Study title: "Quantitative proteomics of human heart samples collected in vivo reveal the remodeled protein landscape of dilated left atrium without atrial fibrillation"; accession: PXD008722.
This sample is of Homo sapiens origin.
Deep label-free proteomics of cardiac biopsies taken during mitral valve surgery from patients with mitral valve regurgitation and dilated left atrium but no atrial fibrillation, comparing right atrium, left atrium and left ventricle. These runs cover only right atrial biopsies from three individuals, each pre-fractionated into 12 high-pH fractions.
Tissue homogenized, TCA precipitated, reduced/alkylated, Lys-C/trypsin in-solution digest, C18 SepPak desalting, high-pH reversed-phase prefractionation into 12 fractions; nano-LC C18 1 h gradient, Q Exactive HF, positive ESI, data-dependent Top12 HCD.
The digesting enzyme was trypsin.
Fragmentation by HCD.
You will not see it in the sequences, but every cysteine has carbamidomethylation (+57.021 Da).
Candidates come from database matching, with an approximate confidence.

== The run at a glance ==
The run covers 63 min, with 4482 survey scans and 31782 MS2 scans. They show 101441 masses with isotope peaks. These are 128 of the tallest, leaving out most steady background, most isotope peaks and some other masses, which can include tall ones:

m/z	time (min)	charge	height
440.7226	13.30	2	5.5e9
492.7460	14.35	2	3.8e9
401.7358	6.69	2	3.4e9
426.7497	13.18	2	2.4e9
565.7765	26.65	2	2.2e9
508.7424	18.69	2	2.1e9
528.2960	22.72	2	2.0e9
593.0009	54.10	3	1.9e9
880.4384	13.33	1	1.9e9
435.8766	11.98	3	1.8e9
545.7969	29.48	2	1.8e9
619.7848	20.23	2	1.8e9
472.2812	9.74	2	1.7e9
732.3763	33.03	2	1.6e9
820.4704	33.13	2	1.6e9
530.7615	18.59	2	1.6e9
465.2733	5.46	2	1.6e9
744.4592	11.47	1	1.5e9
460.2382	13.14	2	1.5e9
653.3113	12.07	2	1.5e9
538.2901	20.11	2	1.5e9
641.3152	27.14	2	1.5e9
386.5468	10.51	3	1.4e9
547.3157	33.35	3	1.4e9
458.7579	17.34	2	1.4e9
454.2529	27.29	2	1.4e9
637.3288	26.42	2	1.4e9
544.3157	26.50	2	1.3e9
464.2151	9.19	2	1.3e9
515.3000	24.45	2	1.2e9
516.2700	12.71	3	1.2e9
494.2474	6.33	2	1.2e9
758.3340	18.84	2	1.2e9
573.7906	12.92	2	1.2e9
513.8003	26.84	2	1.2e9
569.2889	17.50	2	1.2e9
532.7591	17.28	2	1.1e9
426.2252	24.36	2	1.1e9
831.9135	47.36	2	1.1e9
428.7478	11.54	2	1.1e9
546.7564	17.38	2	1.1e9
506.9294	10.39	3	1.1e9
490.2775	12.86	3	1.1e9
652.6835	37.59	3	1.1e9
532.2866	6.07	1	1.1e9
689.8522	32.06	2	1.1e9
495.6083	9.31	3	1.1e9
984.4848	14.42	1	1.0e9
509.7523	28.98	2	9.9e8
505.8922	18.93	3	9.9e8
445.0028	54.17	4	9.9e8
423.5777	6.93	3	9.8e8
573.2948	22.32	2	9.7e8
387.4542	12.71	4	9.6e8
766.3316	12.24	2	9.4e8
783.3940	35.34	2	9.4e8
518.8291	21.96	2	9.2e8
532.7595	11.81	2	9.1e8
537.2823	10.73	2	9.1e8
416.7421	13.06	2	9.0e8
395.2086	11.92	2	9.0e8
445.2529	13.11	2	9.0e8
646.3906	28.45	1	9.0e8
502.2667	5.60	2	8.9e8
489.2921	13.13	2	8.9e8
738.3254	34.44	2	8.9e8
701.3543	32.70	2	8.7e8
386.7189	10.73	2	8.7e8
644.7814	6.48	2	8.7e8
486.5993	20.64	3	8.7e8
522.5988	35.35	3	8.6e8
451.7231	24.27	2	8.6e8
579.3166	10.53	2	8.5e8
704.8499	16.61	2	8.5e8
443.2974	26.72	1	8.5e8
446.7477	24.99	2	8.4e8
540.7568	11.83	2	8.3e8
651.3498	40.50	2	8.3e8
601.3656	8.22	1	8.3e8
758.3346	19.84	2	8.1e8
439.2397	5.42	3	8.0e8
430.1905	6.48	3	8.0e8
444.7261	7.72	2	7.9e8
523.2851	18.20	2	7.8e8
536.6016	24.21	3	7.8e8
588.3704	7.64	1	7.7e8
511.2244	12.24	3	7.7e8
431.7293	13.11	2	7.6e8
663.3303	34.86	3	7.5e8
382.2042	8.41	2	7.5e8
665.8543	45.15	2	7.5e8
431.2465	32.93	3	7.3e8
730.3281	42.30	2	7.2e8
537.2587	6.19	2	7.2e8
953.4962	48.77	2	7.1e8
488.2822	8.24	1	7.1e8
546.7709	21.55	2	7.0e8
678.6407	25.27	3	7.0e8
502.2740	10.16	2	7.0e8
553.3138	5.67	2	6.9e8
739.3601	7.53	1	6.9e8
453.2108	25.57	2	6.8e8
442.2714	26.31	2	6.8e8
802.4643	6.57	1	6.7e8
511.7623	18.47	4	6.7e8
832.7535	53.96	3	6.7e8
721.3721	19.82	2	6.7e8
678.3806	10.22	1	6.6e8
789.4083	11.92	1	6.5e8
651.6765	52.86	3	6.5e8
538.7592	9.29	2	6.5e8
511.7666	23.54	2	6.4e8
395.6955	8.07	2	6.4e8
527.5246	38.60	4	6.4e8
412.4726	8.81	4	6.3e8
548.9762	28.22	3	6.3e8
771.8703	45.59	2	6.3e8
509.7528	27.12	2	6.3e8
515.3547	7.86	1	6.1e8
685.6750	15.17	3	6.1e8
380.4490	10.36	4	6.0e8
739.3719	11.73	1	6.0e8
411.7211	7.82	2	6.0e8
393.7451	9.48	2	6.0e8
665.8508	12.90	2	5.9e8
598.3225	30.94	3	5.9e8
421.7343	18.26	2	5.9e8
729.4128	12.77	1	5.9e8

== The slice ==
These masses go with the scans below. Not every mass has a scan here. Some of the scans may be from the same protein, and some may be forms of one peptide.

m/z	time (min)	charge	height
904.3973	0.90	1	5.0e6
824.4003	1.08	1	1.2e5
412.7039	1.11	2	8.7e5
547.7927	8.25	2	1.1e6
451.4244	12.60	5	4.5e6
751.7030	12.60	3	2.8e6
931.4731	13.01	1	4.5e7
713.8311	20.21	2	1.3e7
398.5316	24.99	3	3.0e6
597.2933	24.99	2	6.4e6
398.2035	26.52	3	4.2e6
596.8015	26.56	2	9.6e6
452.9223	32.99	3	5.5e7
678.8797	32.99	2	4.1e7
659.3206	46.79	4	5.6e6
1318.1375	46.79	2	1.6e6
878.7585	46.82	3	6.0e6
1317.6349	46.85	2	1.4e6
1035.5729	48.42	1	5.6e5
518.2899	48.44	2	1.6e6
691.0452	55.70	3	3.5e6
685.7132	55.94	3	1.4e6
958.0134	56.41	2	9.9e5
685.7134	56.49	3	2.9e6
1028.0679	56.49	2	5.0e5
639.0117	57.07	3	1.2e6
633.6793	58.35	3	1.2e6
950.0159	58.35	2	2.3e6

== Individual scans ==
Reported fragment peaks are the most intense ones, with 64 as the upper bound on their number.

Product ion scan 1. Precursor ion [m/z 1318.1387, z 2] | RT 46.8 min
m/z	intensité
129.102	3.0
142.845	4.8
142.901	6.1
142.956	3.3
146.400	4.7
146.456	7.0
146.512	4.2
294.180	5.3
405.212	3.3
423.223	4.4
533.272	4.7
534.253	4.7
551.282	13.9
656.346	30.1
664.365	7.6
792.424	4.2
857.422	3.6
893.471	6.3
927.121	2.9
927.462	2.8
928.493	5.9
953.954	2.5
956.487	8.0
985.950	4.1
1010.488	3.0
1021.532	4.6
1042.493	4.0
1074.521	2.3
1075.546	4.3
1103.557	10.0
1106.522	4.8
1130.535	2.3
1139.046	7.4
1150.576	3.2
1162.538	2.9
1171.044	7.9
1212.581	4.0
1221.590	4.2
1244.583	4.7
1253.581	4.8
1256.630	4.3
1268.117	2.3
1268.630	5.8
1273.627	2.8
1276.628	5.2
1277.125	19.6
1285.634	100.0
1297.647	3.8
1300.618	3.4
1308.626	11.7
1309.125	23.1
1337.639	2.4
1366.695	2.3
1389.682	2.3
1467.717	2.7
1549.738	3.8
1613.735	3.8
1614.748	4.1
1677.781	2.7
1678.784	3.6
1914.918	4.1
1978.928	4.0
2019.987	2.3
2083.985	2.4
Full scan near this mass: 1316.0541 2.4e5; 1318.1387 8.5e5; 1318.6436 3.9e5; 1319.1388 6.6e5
Explained peaks: y2 at 294.180, y3 at 423.223, y4 at 551.282, y5 at 664.365, y6 at 792.424, y7 at 893.471, y8 at 1021.532, y9 at 1150.576, y10 at 1297.647, y13 at 1678.784, y16 at 1978.928, y22++ at 1253.581, b7 at 656.346, b9 at 857.422, b10 at 956.487, b11 at 1103.557, b13 at 1337.639, b15 at 1613.735, b18++ at 985.950, b19 at 2083.985, b19++ at 1042.493, b20++ at 1106.522, b21++ at 1171.044, b22++ at 1244.583, y1-H2O at 129.102, y3-H2O at 405.212, y4-H2O at 533.272, y4-NH3 at 534.253, y12-CH4SO at 1467.717, y16-CH4SO at 1914.918, y22-CH4SO++ at 1221.590, b13-CH4SO at 1273.627, b15-CH4SO at 1549.738, b19-CH4SO at 2019.987, b21-NH3++ at 1162.538, a10 at 928.493, parent-CH4SO++ at 1285.634, parent-H2O++ at 1308.626, parent-NH3++ at 1309.125, b15 iso1 at 1614.748
First choice: KRAGGAN[+0.9840]SNVFSM[+15.9949]FEQTQIQEFK as its M+1 isotope (confidence 0.90)

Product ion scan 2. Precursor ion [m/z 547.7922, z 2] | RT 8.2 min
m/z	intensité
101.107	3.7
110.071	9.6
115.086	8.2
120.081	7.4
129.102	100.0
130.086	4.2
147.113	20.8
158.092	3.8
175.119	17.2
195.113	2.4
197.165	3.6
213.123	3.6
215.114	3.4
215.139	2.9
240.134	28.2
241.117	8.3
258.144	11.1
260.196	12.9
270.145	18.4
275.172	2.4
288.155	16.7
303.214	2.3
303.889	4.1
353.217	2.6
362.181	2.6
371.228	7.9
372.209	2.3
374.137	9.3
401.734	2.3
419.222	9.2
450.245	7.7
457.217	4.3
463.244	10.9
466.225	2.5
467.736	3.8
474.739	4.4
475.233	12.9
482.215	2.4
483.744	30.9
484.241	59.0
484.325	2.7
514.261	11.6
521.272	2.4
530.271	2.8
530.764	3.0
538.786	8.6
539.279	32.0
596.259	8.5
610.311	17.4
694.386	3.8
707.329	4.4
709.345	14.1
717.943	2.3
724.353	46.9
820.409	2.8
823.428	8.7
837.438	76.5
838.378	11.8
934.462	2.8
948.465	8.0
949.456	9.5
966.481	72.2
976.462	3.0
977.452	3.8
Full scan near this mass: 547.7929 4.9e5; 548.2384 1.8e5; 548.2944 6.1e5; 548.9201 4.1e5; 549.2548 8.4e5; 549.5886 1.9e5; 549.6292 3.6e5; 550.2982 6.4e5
Explained peaks: y1 at 147.113, y2 at 303.214, y3 at 463.244, y4 at 610.311, y5 at 724.353, y6 at 837.438, y6++ at 419.222, y7 at 966.481, y7++ at 483.744, b2 at 258.144, b3 at 371.228, b7 at 948.465, b7++ at 474.739, y1-H2O at 129.102, y1-NH3 at 130.086, y5-NH3 at 707.329, y6-NH3 at 820.409, y7-NH3 at 949.456, y7-NH3++ at 475.233, b2-H2O at 240.134, b2-NH3 at 241.117, b3-H2O at 353.217, b7-NH3++ at 466.225, a1 at 101.107, parent-H2O++ at 538.786, parent-NH3++ at 539.279, Imm-F at 120.081
First choice: KEINFCRK (confidence 0.99)

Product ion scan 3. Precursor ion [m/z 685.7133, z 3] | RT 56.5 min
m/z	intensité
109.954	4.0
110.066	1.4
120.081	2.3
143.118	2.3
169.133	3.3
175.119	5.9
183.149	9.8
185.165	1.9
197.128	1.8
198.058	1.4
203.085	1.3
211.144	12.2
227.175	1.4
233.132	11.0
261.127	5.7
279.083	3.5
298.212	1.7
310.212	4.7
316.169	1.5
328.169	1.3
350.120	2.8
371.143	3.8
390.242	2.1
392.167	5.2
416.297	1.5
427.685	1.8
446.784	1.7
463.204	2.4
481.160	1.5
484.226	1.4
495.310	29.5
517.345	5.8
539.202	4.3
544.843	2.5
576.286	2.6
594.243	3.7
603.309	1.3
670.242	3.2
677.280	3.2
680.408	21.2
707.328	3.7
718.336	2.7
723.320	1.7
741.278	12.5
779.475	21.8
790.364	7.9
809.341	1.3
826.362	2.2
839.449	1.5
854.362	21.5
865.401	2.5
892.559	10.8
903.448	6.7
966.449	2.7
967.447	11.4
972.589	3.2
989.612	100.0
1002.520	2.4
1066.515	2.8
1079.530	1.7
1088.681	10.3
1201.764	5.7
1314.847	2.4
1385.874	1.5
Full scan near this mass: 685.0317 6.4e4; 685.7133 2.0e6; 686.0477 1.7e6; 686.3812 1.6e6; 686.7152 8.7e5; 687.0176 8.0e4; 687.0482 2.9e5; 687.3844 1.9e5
Explained peaks: y1 at 175.119, y3 at 416.297, y4 at 517.345, y5 at 680.408, y6 at 779.475, y6++ at 390.242, y7 at 892.559, y7++ at 446.784, y8 at 989.612, y8++ at 495.310, y9 at 1088.681, y9++ at 544.843, y10 at 1201.764, y11 at 1314.847, y12 at 1385.874, b2 at 261.127, b3 at 392.167, b4 at 539.202, b5 at 670.242, b6 at 741.278, b7 at 854.362, b8 at 967.447, b9 at 1066.515, y8-NH3 at 972.589, b2-CH4SO at 197.128, b3-CH4SO at 328.169, b6-CH4SO at 677.280, b7-CH4SO at 790.364, b8-CH4SO at 903.448, b9-CH4SO at 1002.520, a2 at 233.132, PL-CO internal at 183.149, MA internal at 203.085, PL internal at 211.144, LL internal at 227.175, MM[+15.9949] internal at 279.083, ALL internal at 298.212, LVP internal at 310.212, MAL internal at 316.169, M[+15.9949]MA internal at 350.120, M[+15.9949]MAL internal at 463.204, MM[+15.9949]MA internal at 481.160
First choice: M[+15.9949]LMM[+15.9949]MALLVPLVYTIKR (confidence 0.90); alternatively M[+15.9949]LMMM[+15.9949]ALLVPLVYTIKR (confidence 0.05)
The fragments leave the site open.

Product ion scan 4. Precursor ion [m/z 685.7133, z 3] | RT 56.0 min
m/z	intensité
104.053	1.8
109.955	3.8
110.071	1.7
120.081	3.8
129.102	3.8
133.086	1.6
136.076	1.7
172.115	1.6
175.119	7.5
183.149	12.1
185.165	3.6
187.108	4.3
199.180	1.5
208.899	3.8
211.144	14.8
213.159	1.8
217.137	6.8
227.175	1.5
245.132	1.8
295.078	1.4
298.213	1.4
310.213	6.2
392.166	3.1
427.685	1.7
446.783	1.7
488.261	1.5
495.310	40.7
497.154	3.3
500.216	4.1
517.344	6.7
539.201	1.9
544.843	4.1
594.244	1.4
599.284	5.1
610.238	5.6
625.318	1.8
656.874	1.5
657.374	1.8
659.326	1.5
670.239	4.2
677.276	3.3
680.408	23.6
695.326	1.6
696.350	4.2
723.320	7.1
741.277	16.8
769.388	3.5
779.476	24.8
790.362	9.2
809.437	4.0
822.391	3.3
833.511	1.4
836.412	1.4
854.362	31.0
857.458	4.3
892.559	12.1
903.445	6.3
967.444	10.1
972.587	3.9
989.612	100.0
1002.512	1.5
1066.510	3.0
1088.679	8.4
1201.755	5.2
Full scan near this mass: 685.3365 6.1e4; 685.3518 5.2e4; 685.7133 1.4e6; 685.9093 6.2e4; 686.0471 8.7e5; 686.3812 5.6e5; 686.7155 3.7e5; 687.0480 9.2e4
Same precursor as scan 3. A modification may sit on another residue here, which would move the fragments between the two sites. The peaks in common include scan 3's y6, y7, y7++, y8, y8++, y9, y9++ and y10.
Explained peaks: y1 at 175.119, y4 at 517.344, y5 at 680.408, y6 at 779.476, y7 at 892.559, y7++ at 446.783, y8 at 989.612, y8++ at 495.310, y9 at 1088.679, y9++ at 544.843, y10 at 1201.755, b2 at 245.132, b3 at 392.166, b4 at 539.201, b5 at 670.239, b6 at 741.277, b7 at 854.362, b8 at 967.444, b9 at 1066.510, y8-NH3 at 972.587, b6-CH4SO at 677.276, b7-CH4SO at 790.362, b8-CH4SO at 903.445, b9-CH4SO at 1002.512, a2 at 217.137, PL-CO internal at 183.149, LV-CO internal at 185.165, LL-CO internal at 199.180, PL internal at 211.144, LV internal at 213.159, LL internal at 227.175, M[+15.9949]M[+15.9949] internal at 295.078, ALL internal at 298.213, LVP internal at 310.213, M[+15.9949]M[+15.9949]MA internal at 497.154, Imm-M at 104.053, Imm-Y at 136.076
First choice: MLM[+15.9949]M[+15.9949]MALLVPLVYTIKR (confidence 0.85); alternatively M[+15.9949]LMM[+15.9949]MALLVPLVYTIKR (confidence 0.05); alternatively MLM[+15.9949]MM[+15.9949]ALLVPLVYTIKR (confidence 0.05)
The fragments leave the site open.

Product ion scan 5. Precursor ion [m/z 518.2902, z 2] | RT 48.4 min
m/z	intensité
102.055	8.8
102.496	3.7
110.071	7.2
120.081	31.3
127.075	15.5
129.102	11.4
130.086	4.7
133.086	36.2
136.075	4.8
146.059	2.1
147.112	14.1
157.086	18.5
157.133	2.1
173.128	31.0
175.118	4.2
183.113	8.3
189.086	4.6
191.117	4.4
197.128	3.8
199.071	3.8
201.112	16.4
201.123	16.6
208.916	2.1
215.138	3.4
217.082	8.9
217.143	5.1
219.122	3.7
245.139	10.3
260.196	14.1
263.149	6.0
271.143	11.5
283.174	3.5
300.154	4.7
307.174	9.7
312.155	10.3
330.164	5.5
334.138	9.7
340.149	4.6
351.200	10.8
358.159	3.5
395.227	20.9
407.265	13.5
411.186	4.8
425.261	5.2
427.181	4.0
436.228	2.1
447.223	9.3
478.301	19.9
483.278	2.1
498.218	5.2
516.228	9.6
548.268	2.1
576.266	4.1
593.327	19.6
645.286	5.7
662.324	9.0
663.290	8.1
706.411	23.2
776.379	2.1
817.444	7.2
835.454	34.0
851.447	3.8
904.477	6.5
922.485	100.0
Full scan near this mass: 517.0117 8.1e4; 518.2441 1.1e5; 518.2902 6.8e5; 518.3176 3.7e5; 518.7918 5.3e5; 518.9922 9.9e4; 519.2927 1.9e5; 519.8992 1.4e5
Explained peaks: y1 at 147.112, y2 at 260.196, y3 at 407.265, y4 at 478.301, y5 at 593.327, y6 at 706.411, y7 at 835.454, y8 at 922.485, b2 at 201.123, b3 at 330.164, b7 at 776.379, y1-H2O at 129.102, y1-NH3 at 130.086, y7-H2O at 817.444, y8-H2O at 904.477, b2-H2O at 183.113, b3-H2O at 312.155, a2 at 173.128, SE-CO internal at 189.086, SE-H2O internal at 199.071, SE internal at 217.082, LDA internal at 300.154, DAF internal at 334.138, ELD-H2O internal at 340.149, ELD internal at 358.159, LDAF internal at 447.223, Imm-E at 102.055, Imm-F at 120.081
First choice: ISELDAFLK (confidence 0.99)

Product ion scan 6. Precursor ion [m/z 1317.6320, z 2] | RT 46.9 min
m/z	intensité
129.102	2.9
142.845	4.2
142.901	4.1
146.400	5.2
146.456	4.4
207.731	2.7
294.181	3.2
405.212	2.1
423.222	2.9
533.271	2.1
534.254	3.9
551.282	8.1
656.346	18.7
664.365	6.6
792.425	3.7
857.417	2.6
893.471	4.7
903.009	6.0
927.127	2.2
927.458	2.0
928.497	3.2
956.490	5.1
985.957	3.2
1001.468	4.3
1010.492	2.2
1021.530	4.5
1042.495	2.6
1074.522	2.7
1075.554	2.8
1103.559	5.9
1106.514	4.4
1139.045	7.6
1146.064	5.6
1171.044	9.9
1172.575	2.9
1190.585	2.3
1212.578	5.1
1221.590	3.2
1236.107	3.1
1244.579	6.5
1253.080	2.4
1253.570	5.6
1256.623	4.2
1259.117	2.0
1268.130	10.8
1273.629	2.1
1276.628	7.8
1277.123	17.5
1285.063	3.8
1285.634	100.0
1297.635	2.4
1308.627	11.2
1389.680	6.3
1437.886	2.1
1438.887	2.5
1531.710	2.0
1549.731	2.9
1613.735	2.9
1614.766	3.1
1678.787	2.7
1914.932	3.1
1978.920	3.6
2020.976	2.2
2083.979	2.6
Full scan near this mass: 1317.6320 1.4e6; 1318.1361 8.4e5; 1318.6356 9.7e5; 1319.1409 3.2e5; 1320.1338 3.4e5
Explained peaks: y2 at 294.181, y3 at 423.222, y4 at 551.282, y5 at 664.365, y6 at 792.425, y7 at 893.471, y8 at 1021.530, y10 at 1297.635, y12 at 1531.710, y13 at 1678.787, y16 at 1978.920, y22++ at 1253.570, b7 at 656.346, b9 at 857.417, b10 at 956.490, b11 at 1103.559, b12 at 1190.585, b15 at 1613.735, b18++ at 985.957, b19 at 2083.979, b19++ at 1042.495, b20++ at 1106.514, b21++ at 1171.044, b22++ at 1244.579, y1-H2O at 129.102, y3-H2O at 405.212, y4-H2O at 533.271, y4-NH3 at 534.254, y16-CH4SO at 1914.932, y22-CH4SO++ at 1221.590, b12-H2O at 1172.575, b13-CH4SO at 1273.629, b15-CH4SO at 1549.731, a10 at 928.497, parent-CH4SO++ at 1285.634, parent-H2O++ at 1308.627
First choice: KRAGGAN[+0.9840]SNVFSM[+15.9949]FEQTQIQEFK (confidence 0.95)

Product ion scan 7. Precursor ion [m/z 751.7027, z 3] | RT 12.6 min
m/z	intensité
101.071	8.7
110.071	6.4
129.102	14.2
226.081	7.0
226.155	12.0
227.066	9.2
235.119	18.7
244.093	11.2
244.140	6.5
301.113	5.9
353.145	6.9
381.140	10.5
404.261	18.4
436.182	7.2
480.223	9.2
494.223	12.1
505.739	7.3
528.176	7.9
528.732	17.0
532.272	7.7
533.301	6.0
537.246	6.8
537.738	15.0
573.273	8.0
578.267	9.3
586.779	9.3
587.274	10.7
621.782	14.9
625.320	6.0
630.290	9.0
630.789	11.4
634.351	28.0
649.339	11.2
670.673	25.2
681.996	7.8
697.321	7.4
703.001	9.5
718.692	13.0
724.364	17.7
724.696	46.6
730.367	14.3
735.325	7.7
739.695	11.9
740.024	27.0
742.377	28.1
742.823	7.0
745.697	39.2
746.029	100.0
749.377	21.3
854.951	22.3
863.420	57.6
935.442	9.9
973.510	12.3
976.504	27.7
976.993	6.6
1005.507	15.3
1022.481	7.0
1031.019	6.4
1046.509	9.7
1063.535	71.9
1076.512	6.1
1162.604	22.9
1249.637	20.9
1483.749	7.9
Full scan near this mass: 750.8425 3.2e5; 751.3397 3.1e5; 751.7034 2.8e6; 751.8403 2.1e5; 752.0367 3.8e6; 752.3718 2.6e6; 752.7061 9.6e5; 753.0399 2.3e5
Explained peaks: y3 at 404.261, y4 at 533.301, y5 at 634.351, y6 at 749.377, y7 at 863.420, y8 at 976.504, y9 at 1063.535, y9++ at 532.272, y10 at 1162.604, y11 at 1249.637, y11++ at 625.320, y13 at 1483.749, y13++ at 742.377, y15++ at 854.951, y17++ at 976.993, y18++ at 1005.507, y18+++ at 670.673, b2 at 244.093, b3 at 301.113, y1-H2O at 129.102, y9-NH3 at 1046.509, y18-CH4SO++ at 973.510, b2-H2O at 226.081, b2-NH3 at 227.066, b4-NH3 at 381.140, b5-NH3 at 528.176, b9-NH3++ at 494.223, b10-H2O++ at 537.246, b10-NH3++ at 537.738, b11-H2O++ at 586.779, b11-NH3++ at 587.274, b12-H2O++ at 630.290, b12-NH3++ at 630.789, a1 at 101.071, parent-CH4SO+++ at 730.367, parent-H2O+++ at 745.697, parent-NH3+++ at 746.029, PK internal at 226.155, PH internal at 235.119, Imm-H at 110.071
First choice: QDGPM[+15.9949]PKPHSVSLNDTETRK (confidence 0.99)

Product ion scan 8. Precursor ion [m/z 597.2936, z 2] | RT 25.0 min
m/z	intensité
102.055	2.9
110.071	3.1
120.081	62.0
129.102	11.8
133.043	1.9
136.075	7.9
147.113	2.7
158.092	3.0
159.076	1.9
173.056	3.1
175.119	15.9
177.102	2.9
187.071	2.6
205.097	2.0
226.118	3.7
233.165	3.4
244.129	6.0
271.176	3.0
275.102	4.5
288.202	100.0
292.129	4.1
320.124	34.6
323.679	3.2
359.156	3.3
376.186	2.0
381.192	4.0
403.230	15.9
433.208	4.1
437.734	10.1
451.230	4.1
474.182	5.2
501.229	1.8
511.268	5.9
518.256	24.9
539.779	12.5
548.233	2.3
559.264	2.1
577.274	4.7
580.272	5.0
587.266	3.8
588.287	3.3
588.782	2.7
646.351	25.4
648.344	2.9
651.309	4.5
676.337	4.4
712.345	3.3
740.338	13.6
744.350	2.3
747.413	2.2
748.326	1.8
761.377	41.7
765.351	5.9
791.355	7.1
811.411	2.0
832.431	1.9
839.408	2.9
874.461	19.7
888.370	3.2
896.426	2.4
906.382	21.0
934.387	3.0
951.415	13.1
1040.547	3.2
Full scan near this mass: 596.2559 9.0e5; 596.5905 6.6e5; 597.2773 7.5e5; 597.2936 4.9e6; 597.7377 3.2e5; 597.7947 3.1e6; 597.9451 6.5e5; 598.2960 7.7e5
Explained peaks: y1 at 175.119, y2 at 288.202, y3 at 403.230, y4 at 518.256, y5 at 646.351, y5++ at 323.679, y6 at 761.377, y6++ at 381.192, y7 at 874.461, y7++ at 437.734, y8++ at 511.268, y9++ at 539.779, b2 at 173.056, b3 at 320.124, b4 at 433.208, b5 at 548.233, b7 at 791.355, b8 at 906.382, y1-NH3 at 158.092, y2-NH3 at 271.176, y4-NH3 at 501.229, y6-NH3 at 744.350, b8-H2O at 888.370, a3 at 292.129, parent-H2O++ at 588.287, parent-NH3++ at 588.782, GF-CO internal at 177.102, GF internal at 205.097, DK internal at 244.129, DKN[+0.9840] internal at 359.156, FID internal at 376.186, DKN[+0.9840]D internal at 474.182, Imm-F at 120.081
First choice: DGFIDKN[+0.9840]DLR (confidence 0.99)

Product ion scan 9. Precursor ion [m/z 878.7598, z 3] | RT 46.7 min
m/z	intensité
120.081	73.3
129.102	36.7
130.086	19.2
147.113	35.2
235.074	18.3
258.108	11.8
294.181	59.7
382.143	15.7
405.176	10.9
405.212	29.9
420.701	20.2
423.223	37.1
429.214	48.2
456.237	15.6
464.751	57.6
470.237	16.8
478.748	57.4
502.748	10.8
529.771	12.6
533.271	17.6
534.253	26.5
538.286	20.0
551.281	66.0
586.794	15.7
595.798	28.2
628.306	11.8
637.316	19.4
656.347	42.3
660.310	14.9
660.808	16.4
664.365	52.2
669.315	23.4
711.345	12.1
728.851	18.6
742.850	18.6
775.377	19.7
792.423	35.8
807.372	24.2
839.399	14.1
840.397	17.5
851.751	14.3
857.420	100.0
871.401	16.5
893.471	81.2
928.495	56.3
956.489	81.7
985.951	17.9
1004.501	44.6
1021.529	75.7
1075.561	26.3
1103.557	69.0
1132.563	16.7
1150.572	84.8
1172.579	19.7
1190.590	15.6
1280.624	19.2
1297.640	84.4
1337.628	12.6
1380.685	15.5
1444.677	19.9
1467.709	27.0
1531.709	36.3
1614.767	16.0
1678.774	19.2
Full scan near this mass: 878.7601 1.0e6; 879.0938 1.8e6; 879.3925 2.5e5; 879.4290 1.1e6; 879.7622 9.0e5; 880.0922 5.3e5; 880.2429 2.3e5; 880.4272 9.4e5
The same neutral mass as scan 6, at another charge and at about the same time. The peaks in common include scan 6's y4, y5, y6, y7, y8, y10, y12 and y13.
Explained peaks: y1 at 147.113, y2 at 294.181, y3 at 423.223, y4 at 551.281, y5 at 664.365, y6 at 792.423, y7 at 893.471, y8 at 1021.529, y9 at 1150.572, y10 at 1297.640, y11 at 1444.677, y12 at 1531.709, y13 at 1678.774, b7 at 656.347, b9 at 857.420, b9++ at 429.214, b10 at 956.489, b10++ at 478.748, b11 at 1103.557, b12 at 1190.590, b12++ at 595.798, b13 at 1337.628, b13++ at 669.315, b14++ at 742.850, b15++ at 807.372, b16++ at 871.401, b18++ at 985.951, y1-H2O at 129.102, y1-NH3 at 130.086, y3-H2O at 405.212, y4-H2O at 533.271, y4-NH3 at 534.253, y8-NH3 at 1004.501, y9-H2O at 1132.563, y10-NH3 at 1280.624, y11-CH4SO at 1380.685, y12-CH4SO at 1467.709, y13-CH4SO at 1614.767, b9-NH3 at 840.397, b9-NH3++ at 420.701, b10-NH3++ at 470.237, b12-H2O at 1172.579, b12-H2O++ at 586.794, b13-H2O++ at 660.310, b13-NH3++ at 660.808, a10 at 928.495, a11 at 1075.561, SM[+15.9949] internal at 235.074, EQ internal at 258.108, FSM[+15.9949] internal at 382.143, FEQ internal at 405.176, Imm-F at 120.081
First choice: KRAGGAN[+0.9840]SNVFSM[+15.9949]FEQTQIQEFK (confidence 0.90)

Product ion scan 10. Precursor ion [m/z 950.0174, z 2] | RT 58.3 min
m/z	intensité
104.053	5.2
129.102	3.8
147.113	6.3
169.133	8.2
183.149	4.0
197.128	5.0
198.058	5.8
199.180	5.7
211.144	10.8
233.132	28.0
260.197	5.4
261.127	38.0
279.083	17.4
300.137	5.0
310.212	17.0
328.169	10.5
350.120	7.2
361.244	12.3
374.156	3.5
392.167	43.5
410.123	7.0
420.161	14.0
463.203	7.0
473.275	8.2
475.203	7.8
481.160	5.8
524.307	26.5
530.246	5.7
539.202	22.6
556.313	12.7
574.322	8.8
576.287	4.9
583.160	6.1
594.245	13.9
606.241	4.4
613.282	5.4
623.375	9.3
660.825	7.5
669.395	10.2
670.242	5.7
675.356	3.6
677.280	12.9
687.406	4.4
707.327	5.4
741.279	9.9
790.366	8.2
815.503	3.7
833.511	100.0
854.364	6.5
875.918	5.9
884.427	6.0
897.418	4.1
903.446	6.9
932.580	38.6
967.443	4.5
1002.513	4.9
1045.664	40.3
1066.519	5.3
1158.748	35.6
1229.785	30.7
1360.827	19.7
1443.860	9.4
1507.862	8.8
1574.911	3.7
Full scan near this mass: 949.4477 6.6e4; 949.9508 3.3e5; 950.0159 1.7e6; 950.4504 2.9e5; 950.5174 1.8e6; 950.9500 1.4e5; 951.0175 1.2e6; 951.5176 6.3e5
Compared with scan 3, this peptide measures about 156.10 Da lighter. Shared peaks include scan 3's b2, b3, b4, b5, b6, b7, b8 and b9. Shifted by that mass: that scan's y3 to 260.197 (y2 here), y4 to 361.244 (y3 here), y5 to 524.307 (y4 here), y6 to 623.375 (y5 here), y8 to 833.511 (y7 here).
Explained peaks: y1 at 147.113, y2 at 260.197, y3 at 361.244, y4 at 524.307, y5 at 623.375, y7 at 833.511, y8 at 932.580, y9 at 1045.664, y10 at 1158.748, y11 at 1229.785, y12 at 1360.827, y13 at 1507.862, b2 at 261.127, b3 at 392.167, b4 at 539.202, b5 at 670.242, b6 at 741.279, b7 at 854.364, b8 at 967.443, b9 at 1066.519, y1-H2O at 129.102, y7-H2O at 815.503, y13-CH4SO at 1443.860, y14-CH4SO at 1574.911, b2-CH4SO at 197.128, b3-CH4SO at 328.169, b3-H2O at 374.156, b4-CH4SO at 475.203, b5-CH4SO at 606.241, b6-CH4SO at 677.280, b7-CH4SO at 790.366, b8-CH4SO at 903.446, b9-CH4SO at 1002.513, a2 at 233.132, PL-CO internal at 183.149, PL internal at 211.144, MM[+15.9949] internal at 279.083, LVP internal at 310.212, M[+15.9949]MA internal at 350.120, MM[+15.9949]M internal at 410.123, M[+15.9949]MAL internal at 463.203, PLVY internal at 473.275, MM[+15.9949]MA internal at 481.160, PLVYT internal at 574.322, PLVYTI internal at 687.406, Imm-M at 104.053
First choice: M[+15.9949]LMM[+15.9949]MALLVPLVYTIK (confidence 0.98)

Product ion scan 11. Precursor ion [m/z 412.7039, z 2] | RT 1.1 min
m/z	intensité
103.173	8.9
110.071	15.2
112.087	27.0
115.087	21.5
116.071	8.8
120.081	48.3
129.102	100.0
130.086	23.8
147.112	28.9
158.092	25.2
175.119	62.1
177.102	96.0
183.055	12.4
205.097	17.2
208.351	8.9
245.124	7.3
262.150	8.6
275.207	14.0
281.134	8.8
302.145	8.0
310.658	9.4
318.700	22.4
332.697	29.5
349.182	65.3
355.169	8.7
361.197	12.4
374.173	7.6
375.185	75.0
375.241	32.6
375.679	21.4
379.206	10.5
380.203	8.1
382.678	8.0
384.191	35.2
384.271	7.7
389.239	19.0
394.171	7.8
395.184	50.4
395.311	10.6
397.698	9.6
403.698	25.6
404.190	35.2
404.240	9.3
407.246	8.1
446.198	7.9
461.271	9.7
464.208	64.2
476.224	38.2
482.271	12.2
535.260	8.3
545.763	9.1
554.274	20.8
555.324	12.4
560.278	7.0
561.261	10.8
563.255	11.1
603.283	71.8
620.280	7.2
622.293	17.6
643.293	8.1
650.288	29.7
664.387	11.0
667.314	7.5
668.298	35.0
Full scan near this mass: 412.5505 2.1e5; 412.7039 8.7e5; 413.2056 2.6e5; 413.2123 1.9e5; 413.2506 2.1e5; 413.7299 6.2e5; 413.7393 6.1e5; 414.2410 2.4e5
Explained peaks: y1 at 175.119, y2 at 262.150, y3 at 349.182, y4 at 464.208, y5++ at 310.658, y6++ at 384.191, b2 at 205.097, b3 at 361.197, b4 at 476.224, b5 at 563.255, b6 at 650.288, y1-NH3 at 158.092, y2-NH3 at 245.124, y4-H2O at 446.198, y5-NH3 at 603.283, y5-NH3++ at 302.145, y6-H2O++ at 375.185, y6-NH3++ at 375.679, a2 at 177.102, a5 at 535.260, a6 at 622.293, parent-H2O++ at 403.698, parent-NH3++ at 404.190, Imm-R-NH3 at 112.087, Imm-F at 120.081
First choice: GFRDSSR (confidence 0.99)

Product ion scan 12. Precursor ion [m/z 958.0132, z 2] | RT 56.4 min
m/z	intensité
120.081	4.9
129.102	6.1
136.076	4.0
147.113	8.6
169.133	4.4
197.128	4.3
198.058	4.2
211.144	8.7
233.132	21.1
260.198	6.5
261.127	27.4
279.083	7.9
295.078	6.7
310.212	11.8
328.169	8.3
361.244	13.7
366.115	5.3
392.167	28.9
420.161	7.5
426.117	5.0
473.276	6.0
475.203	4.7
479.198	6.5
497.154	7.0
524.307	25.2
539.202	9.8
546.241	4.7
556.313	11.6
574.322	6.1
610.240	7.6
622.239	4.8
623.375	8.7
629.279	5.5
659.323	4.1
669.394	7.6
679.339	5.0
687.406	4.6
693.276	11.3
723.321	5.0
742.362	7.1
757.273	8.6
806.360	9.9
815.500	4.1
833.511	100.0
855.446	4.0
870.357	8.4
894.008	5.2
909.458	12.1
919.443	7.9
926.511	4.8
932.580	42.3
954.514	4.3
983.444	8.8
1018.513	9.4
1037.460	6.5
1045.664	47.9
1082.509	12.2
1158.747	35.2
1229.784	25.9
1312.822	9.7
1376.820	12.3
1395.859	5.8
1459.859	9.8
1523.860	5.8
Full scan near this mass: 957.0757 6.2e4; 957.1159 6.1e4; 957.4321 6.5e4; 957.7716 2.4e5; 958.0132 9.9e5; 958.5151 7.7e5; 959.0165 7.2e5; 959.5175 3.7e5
Relative to scan 10, the neutral mass is about 15.99 Da heavier. Recurring here: scan 10's y3, y4, y5, y7, y8, y9, y10 and y11. Shifted by that mass: scan 10's b6 to 757.273, b7 to 870.357, b8 to 983.444, b9 to 1082.509, y13 to 1523.860.
Explained peaks: y1 at 147.113, y2 at 260.198, y3 at 361.244, y4 at 524.307, y5 at 623.375, y7 at 833.511, y8 at 932.580, y9 at 1045.664, y10 at 1158.747, y11 at 1229.784, y13 at 1523.860, b2 at 261.127, b3 at 392.167, b6 at 757.273, b7 at 870.357, b8 at 983.444, b9 at 1082.509, y1-H2O at 129.102, y7-H2O at 815.500, b2-CH4SO at 197.128, b3-CH4SO at 328.169, b5-CH4SO at 622.239, b6-CH4SO at 693.276, b7-CH4SO at 806.360, b8-CH4SO at 919.443, b9-CH4SO at 1018.513, a2 at 233.132, PL internal at 211.144, MM[+31.9898] internal at 295.078, LVP internal at 310.212, MM[+31.9898]A internal at 366.115, MMM[+31.9898] internal at 426.117, PLVY internal at 473.276, MM[+31.9898]AL internal at 479.198, MMM[+31.9898]A internal at 497.154, LMMM[+31.9898] internal at 539.202, PLVYT internal at 574.322, PLVYTI internal at 687.406, Imm-Y at 136.076
First choice: M[+15.9949]LMMM[+31.9898]ALLVPLVYTIK (confidence 0.60); alternatively M[+15.9949]LMM[+31.9898]MALLVPLVYTIK (confidence 0.25); alternatively other (confidence 0.15)
The fragments leave the site open.

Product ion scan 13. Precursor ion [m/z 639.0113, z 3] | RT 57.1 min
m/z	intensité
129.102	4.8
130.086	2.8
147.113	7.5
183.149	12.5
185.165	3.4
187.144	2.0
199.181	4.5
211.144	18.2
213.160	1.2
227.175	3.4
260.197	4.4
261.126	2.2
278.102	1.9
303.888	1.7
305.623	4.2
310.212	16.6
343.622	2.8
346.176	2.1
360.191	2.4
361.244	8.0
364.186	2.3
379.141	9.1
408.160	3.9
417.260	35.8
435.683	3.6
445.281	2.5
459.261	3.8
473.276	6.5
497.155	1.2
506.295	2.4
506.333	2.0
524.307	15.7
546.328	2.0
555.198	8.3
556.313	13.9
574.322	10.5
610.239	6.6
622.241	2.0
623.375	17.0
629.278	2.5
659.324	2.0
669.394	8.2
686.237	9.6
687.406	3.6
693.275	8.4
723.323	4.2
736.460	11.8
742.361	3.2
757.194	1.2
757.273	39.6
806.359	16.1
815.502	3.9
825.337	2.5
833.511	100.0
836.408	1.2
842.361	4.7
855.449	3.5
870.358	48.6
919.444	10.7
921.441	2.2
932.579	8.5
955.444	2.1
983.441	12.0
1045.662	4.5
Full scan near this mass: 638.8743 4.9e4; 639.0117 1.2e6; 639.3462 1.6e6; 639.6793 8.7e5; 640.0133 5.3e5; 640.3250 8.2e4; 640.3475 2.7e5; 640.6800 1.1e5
Against scan 10, the neutral mass is about 15.99 Da heavier. Shared peaks include scan 10's y1, y2, y3, y4, y5, y7, y8 and y9. Shifted by that mass: that scan's b3 to 408.160, b4 to 555.198, b5 to 686.237, b6 to 757.273, b7 to 870.358.
Explained peaks: y1 at 147.113, y2 at 260.197, y3 at 361.244, y4 at 524.307, y5 at 623.375, y6 at 736.460, y7 at 833.511, y7++ at 417.260, y8 at 932.579, y9 at 1045.662, b3 at 408.160, b4 at 555.198, b5 at 686.237, b6 at 757.273, b7 at 870.358, b8 at 983.441, y1-H2O at 129.102, y1-NH3 at 130.086, y4-H2O at 506.295, y7-H2O at 815.502, b5-CH4SO at 622.241, b6-CH4SO at 693.275, b7-CH4SO at 806.359, b8-CH4SO at 919.444, a7 at 842.361, a8 at 955.444, PL-CO internal at 183.149, LV-CO internal at 185.165, LL-CO internal at 199.181, PL internal at 211.144, LV internal at 213.160, LL internal at 227.175, LVP internal at 310.212, VYT-H2O internal at 346.176, VYT internal at 364.186, PLVY internal at 473.276, PLVYT internal at 574.322, PLVYTI internal at 687.406
First choice: M[+31.9898]LMM[+15.9949]MALLVPLVYTIK (confidence 0.50); alternatively MLM[+31.9898]M[+15.9949]MALLVPLVYTIK (confidence 0.35); alternatively other (confidence 0.15)
The fragments leave the site open.

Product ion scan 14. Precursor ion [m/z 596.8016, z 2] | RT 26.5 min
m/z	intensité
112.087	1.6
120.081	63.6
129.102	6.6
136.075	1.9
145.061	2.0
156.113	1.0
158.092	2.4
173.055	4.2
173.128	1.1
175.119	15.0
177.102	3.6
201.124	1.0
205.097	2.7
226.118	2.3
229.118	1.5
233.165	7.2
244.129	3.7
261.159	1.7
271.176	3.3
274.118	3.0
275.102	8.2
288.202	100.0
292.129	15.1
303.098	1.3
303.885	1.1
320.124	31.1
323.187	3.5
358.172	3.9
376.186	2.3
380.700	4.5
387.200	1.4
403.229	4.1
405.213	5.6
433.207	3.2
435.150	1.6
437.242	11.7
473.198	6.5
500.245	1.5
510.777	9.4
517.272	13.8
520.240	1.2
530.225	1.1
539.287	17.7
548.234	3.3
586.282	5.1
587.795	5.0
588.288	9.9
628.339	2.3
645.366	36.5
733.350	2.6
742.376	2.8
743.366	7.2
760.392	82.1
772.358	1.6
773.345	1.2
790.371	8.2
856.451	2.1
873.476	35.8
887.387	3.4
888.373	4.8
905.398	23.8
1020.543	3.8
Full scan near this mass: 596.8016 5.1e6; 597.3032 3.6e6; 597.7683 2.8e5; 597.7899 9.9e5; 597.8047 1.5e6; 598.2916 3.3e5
Compared with scan 8, this peptide measures about 0.98 Da lighter. Shared peaks include scan 8's b2, b3, b4, b5, y1, y2 and y3. Shifted by that mass, divided by the ion's charge: that scan's b7 to 790.371, b8 to 905.398, y4 to 517.272, y5 to 645.366, y5++ to 323.187.
Explained peaks: y1 at 175.119, y2 at 288.202, y3 at 403.229, y4 at 517.272, y5 at 645.366, y5++ at 323.187, y6 at 760.392, y6++ at 380.700, y7 at 873.476, y7++ at 437.242, y8 at 1020.543, y8++ at 510.777, y9++ at 539.287, b2 at 173.055, b3 at 320.124, b4 at 433.207, b5 at 548.234, b7 at 790.371, b8 at 905.398, y1-NH3 at 158.092, y2-NH3 at 271.176, y4-NH3 at 500.245, y5-NH3 at 628.339, y6-H2O at 742.376, y6-NH3 at 743.366, y7-NH3 at 856.451, b5-H2O at 530.225, b7-H2O at 772.358, b7-NH3 at 773.345, b8-H2O at 887.387, b8-NH3 at 888.373, a2 at 145.061, a3 at 292.129, a4 at 405.213, a5 at 520.240, parent-H2O++ at 587.795, parent-NH3++ at 588.288, GF-CO internal at 177.102, ID-CO internal at 201.124, GF internal at 205.097, ID internal at 229.118, FI-CO internal at 233.165, DK internal at 244.129, FI internal at 261.159, DKN internal at 358.172, FID internal at 376.186, DKND internal at 473.198, Imm-R-NH3 at 112.087, Imm-F at 120.081
First choice: DGFIDKNDLR (confidence 0.99)

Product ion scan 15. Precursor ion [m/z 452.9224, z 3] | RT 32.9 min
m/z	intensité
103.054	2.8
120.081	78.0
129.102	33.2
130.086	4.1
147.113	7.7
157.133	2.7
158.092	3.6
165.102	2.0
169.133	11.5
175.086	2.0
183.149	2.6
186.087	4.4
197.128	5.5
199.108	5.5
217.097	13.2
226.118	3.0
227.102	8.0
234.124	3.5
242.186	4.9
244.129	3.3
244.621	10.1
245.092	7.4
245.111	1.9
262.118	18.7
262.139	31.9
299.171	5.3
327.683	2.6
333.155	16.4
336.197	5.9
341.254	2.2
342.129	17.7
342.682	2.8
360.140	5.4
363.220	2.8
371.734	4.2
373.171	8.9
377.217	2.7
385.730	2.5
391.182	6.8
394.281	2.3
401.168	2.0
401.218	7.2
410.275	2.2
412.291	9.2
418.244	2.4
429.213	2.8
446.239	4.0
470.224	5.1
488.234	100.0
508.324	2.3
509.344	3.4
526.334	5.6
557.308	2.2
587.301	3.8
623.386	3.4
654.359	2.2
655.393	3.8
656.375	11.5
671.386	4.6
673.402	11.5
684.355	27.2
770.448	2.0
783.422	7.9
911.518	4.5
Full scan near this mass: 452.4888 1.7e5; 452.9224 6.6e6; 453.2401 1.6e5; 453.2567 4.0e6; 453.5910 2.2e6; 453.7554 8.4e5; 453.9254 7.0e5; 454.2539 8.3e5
Explained peaks: y1 at 147.113, y2 at 262.139, y3 at 391.182, y4 at 488.234, y4++ at 244.621, y5 at 587.301, y6 at 684.355, y6++ at 342.682, y7 at 783.422, y8 at 911.518, b2 at 262.118, b3 at 333.155, b4 at 446.239, b6 at 673.402, b7 at 770.448, b7++ at 385.730, y1-H2O at 129.102, y1-NH3 at 130.086, y2-H2O at 244.129, y2-NH3 at 245.111, y3-H2O at 373.171, y4-H2O at 470.224, b2-NH3 at 245.092, b4-NH3 at 429.213, b5-NH3 at 557.308, b6-H2O at 655.393, b6-NH3 at 656.375, b7-NH3++ at 377.217, a2 at 234.124, a4 at 418.244, NA-CO internal at 158.092, VP-CO internal at 169.133, NA internal at 186.087, VP internal at 197.128, PE-CO internal at 199.108, PE internal at 227.102, LK internal at 242.186, NAL internal at 299.171, LKV internal at 341.254, PED internal at 342.129, ALKV internal at 412.291, Imm-F at 120.081
First choice: FNALKVPVPEDK (confidence 0.99)

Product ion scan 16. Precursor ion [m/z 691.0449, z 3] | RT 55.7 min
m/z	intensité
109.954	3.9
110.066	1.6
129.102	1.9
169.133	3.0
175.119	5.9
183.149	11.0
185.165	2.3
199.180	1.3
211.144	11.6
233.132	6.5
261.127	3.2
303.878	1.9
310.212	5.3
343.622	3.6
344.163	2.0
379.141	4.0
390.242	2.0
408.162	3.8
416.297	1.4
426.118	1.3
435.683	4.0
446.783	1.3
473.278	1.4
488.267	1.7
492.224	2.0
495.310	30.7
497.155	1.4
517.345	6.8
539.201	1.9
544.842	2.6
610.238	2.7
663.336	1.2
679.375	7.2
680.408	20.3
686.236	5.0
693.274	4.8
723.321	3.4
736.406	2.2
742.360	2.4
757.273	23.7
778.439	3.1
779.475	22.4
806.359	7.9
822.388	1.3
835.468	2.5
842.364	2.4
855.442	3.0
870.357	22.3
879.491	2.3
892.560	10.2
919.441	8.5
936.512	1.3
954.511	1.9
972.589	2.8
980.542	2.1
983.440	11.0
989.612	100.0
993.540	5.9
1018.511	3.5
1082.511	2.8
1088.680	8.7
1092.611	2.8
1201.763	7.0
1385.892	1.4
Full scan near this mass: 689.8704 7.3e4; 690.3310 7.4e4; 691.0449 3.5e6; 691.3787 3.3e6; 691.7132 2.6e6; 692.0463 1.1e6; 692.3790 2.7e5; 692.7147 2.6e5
Relative to scan 3, this peptide measures about 15.99 Da heavier. Shared peaks include scan 3's y7, y7++, y8, y8++, y9, y9++, y10 and y12. Shifted by that mass: scan 3's b3 to 408.162, b5 to 686.236, b6 to 757.273, b7 to 870.357, b8 to 983.440.
Explained peaks: y1 at 175.119, y3 at 416.297, y4 at 517.345, y5 at 680.408, y6 at 779.475, y6++ at 390.242, y7 at 892.560, y7++ at 446.783, y8 at 989.612, y8++ at 495.310, y9 at 1088.680, y9++ at 544.842, y10 at 1201.763, y12 at 1385.892, b3 at 408.162, b4 at 539.201, b5 at 686.236, b6 at 757.273, b7 at 870.357, b8 at 983.440, b9 at 1082.511, y8-NH3 at 972.589, b6-CH4SO at 693.274, b7-CH4SO at 806.359, b8-CH4SO at 919.441, b9-CH4SO at 1018.511, a7 at 842.364, PL-CO internal at 183.149, PL internal at 211.144, LVP internal at 310.212, PLVY internal at 473.278
First choice: M[+31.9898]LMMM[+15.9949]ALLVPLVYTIKR (confidence 0.55); alternatively MLM[+31.9898]MM[+15.9949]ALLVPLVYTIKR (confidence 0.30); alternatively other (confidence 0.15)
The fragments leave the site open.

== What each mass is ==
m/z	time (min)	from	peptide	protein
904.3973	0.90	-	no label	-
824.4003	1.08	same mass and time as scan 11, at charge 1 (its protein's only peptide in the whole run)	GFRDSSR	TBX20 (rests on one peptide)
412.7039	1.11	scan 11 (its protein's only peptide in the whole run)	GFRDSSR	TBX20 (rests on one peptide)
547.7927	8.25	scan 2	KEINFCRK	NUBP1
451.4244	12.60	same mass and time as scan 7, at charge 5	QDGPM[+15.9949]PKPHSVSLNDTETRK	VAPA
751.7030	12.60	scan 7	QDGPM[+15.9949]PKPHSVSLNDTETRK	VAPA
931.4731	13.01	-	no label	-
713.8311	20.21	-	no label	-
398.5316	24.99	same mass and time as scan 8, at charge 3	DGFIDKN[+0.9840]DLR	MYL2
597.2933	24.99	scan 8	DGFIDKN[+0.9840]DLR	MYL2
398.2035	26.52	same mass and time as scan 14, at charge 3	DGFIDKNDLR	MYL2
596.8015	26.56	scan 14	DGFIDKNDLR	MYL2
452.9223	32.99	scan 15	FNALKVPVPEDK	ATP5PD
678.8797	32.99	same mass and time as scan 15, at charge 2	FNALKVPVPEDK	ATP5PD
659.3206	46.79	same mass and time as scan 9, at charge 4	KRAGGAN[+0.9840]SNVFSM[+15.9949]FEQTQIQEFK	MYL2
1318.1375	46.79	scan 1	KRAGGAN[+0.9840]SNVFSM[+15.9949]FEQTQIQEFK as its M+1 isotope	MYL2
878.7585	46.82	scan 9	KRAGGAN[+0.9840]SNVFSM[+15.9949]FEQTQIQEFK	MYL2
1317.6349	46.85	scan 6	KRAGGAN[+0.9840]SNVFSM[+15.9949]FEQTQIQEFK	MYL2
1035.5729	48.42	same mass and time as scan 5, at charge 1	ISELDAFLK	PSME1
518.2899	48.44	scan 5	ISELDAFLK	PSME1
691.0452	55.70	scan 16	M[+31.9898]LMMM[+15.9949]ALLVPLVYTIKR (site uncertain)	CYC1
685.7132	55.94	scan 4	MLM[+15.9949]M[+15.9949]MALLVPLVYTIKR (site uncertain)	CYC1
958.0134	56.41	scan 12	M[+15.9949]LMMM[+31.9898]ALLVPLVYTIK (site uncertain)	CYC1
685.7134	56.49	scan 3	M[+15.9949]LMM[+15.9949]MALLVPLVYTIKR (site uncertain)	CYC1
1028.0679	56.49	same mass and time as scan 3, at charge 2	M[+15.9949]LMM[+15.9949]MALLVPLVYTIKR (site uncertain)	CYC1
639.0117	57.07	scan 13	M[+31.9898]LMM[+15.9949]MALLVPLVYTIK (site uncertain)	CYC1
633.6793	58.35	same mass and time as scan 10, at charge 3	M[+15.9949]LMM[+15.9949]MALLVPLVYTIK	CYC1
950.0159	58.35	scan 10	M[+15.9949]LMM[+15.9949]MALLVPLVYTIK	CYC1

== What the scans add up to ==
- Scans 1, 6, 8, 9 and 14: 2 peptides of Myosin regulatory light chain 2, ventricular/cardiac muscle isoform (MYL2, P10916). These scans cover residues 8-30 and 41-50 of its 166 residues.
- Scans 3, 4, 10, 12, 13 and 16: 2 peptides of Cytochrome c1, heme protein, mitochondrial (CYC1, P08574). These scans cover residues 292-308 of its 325 residues.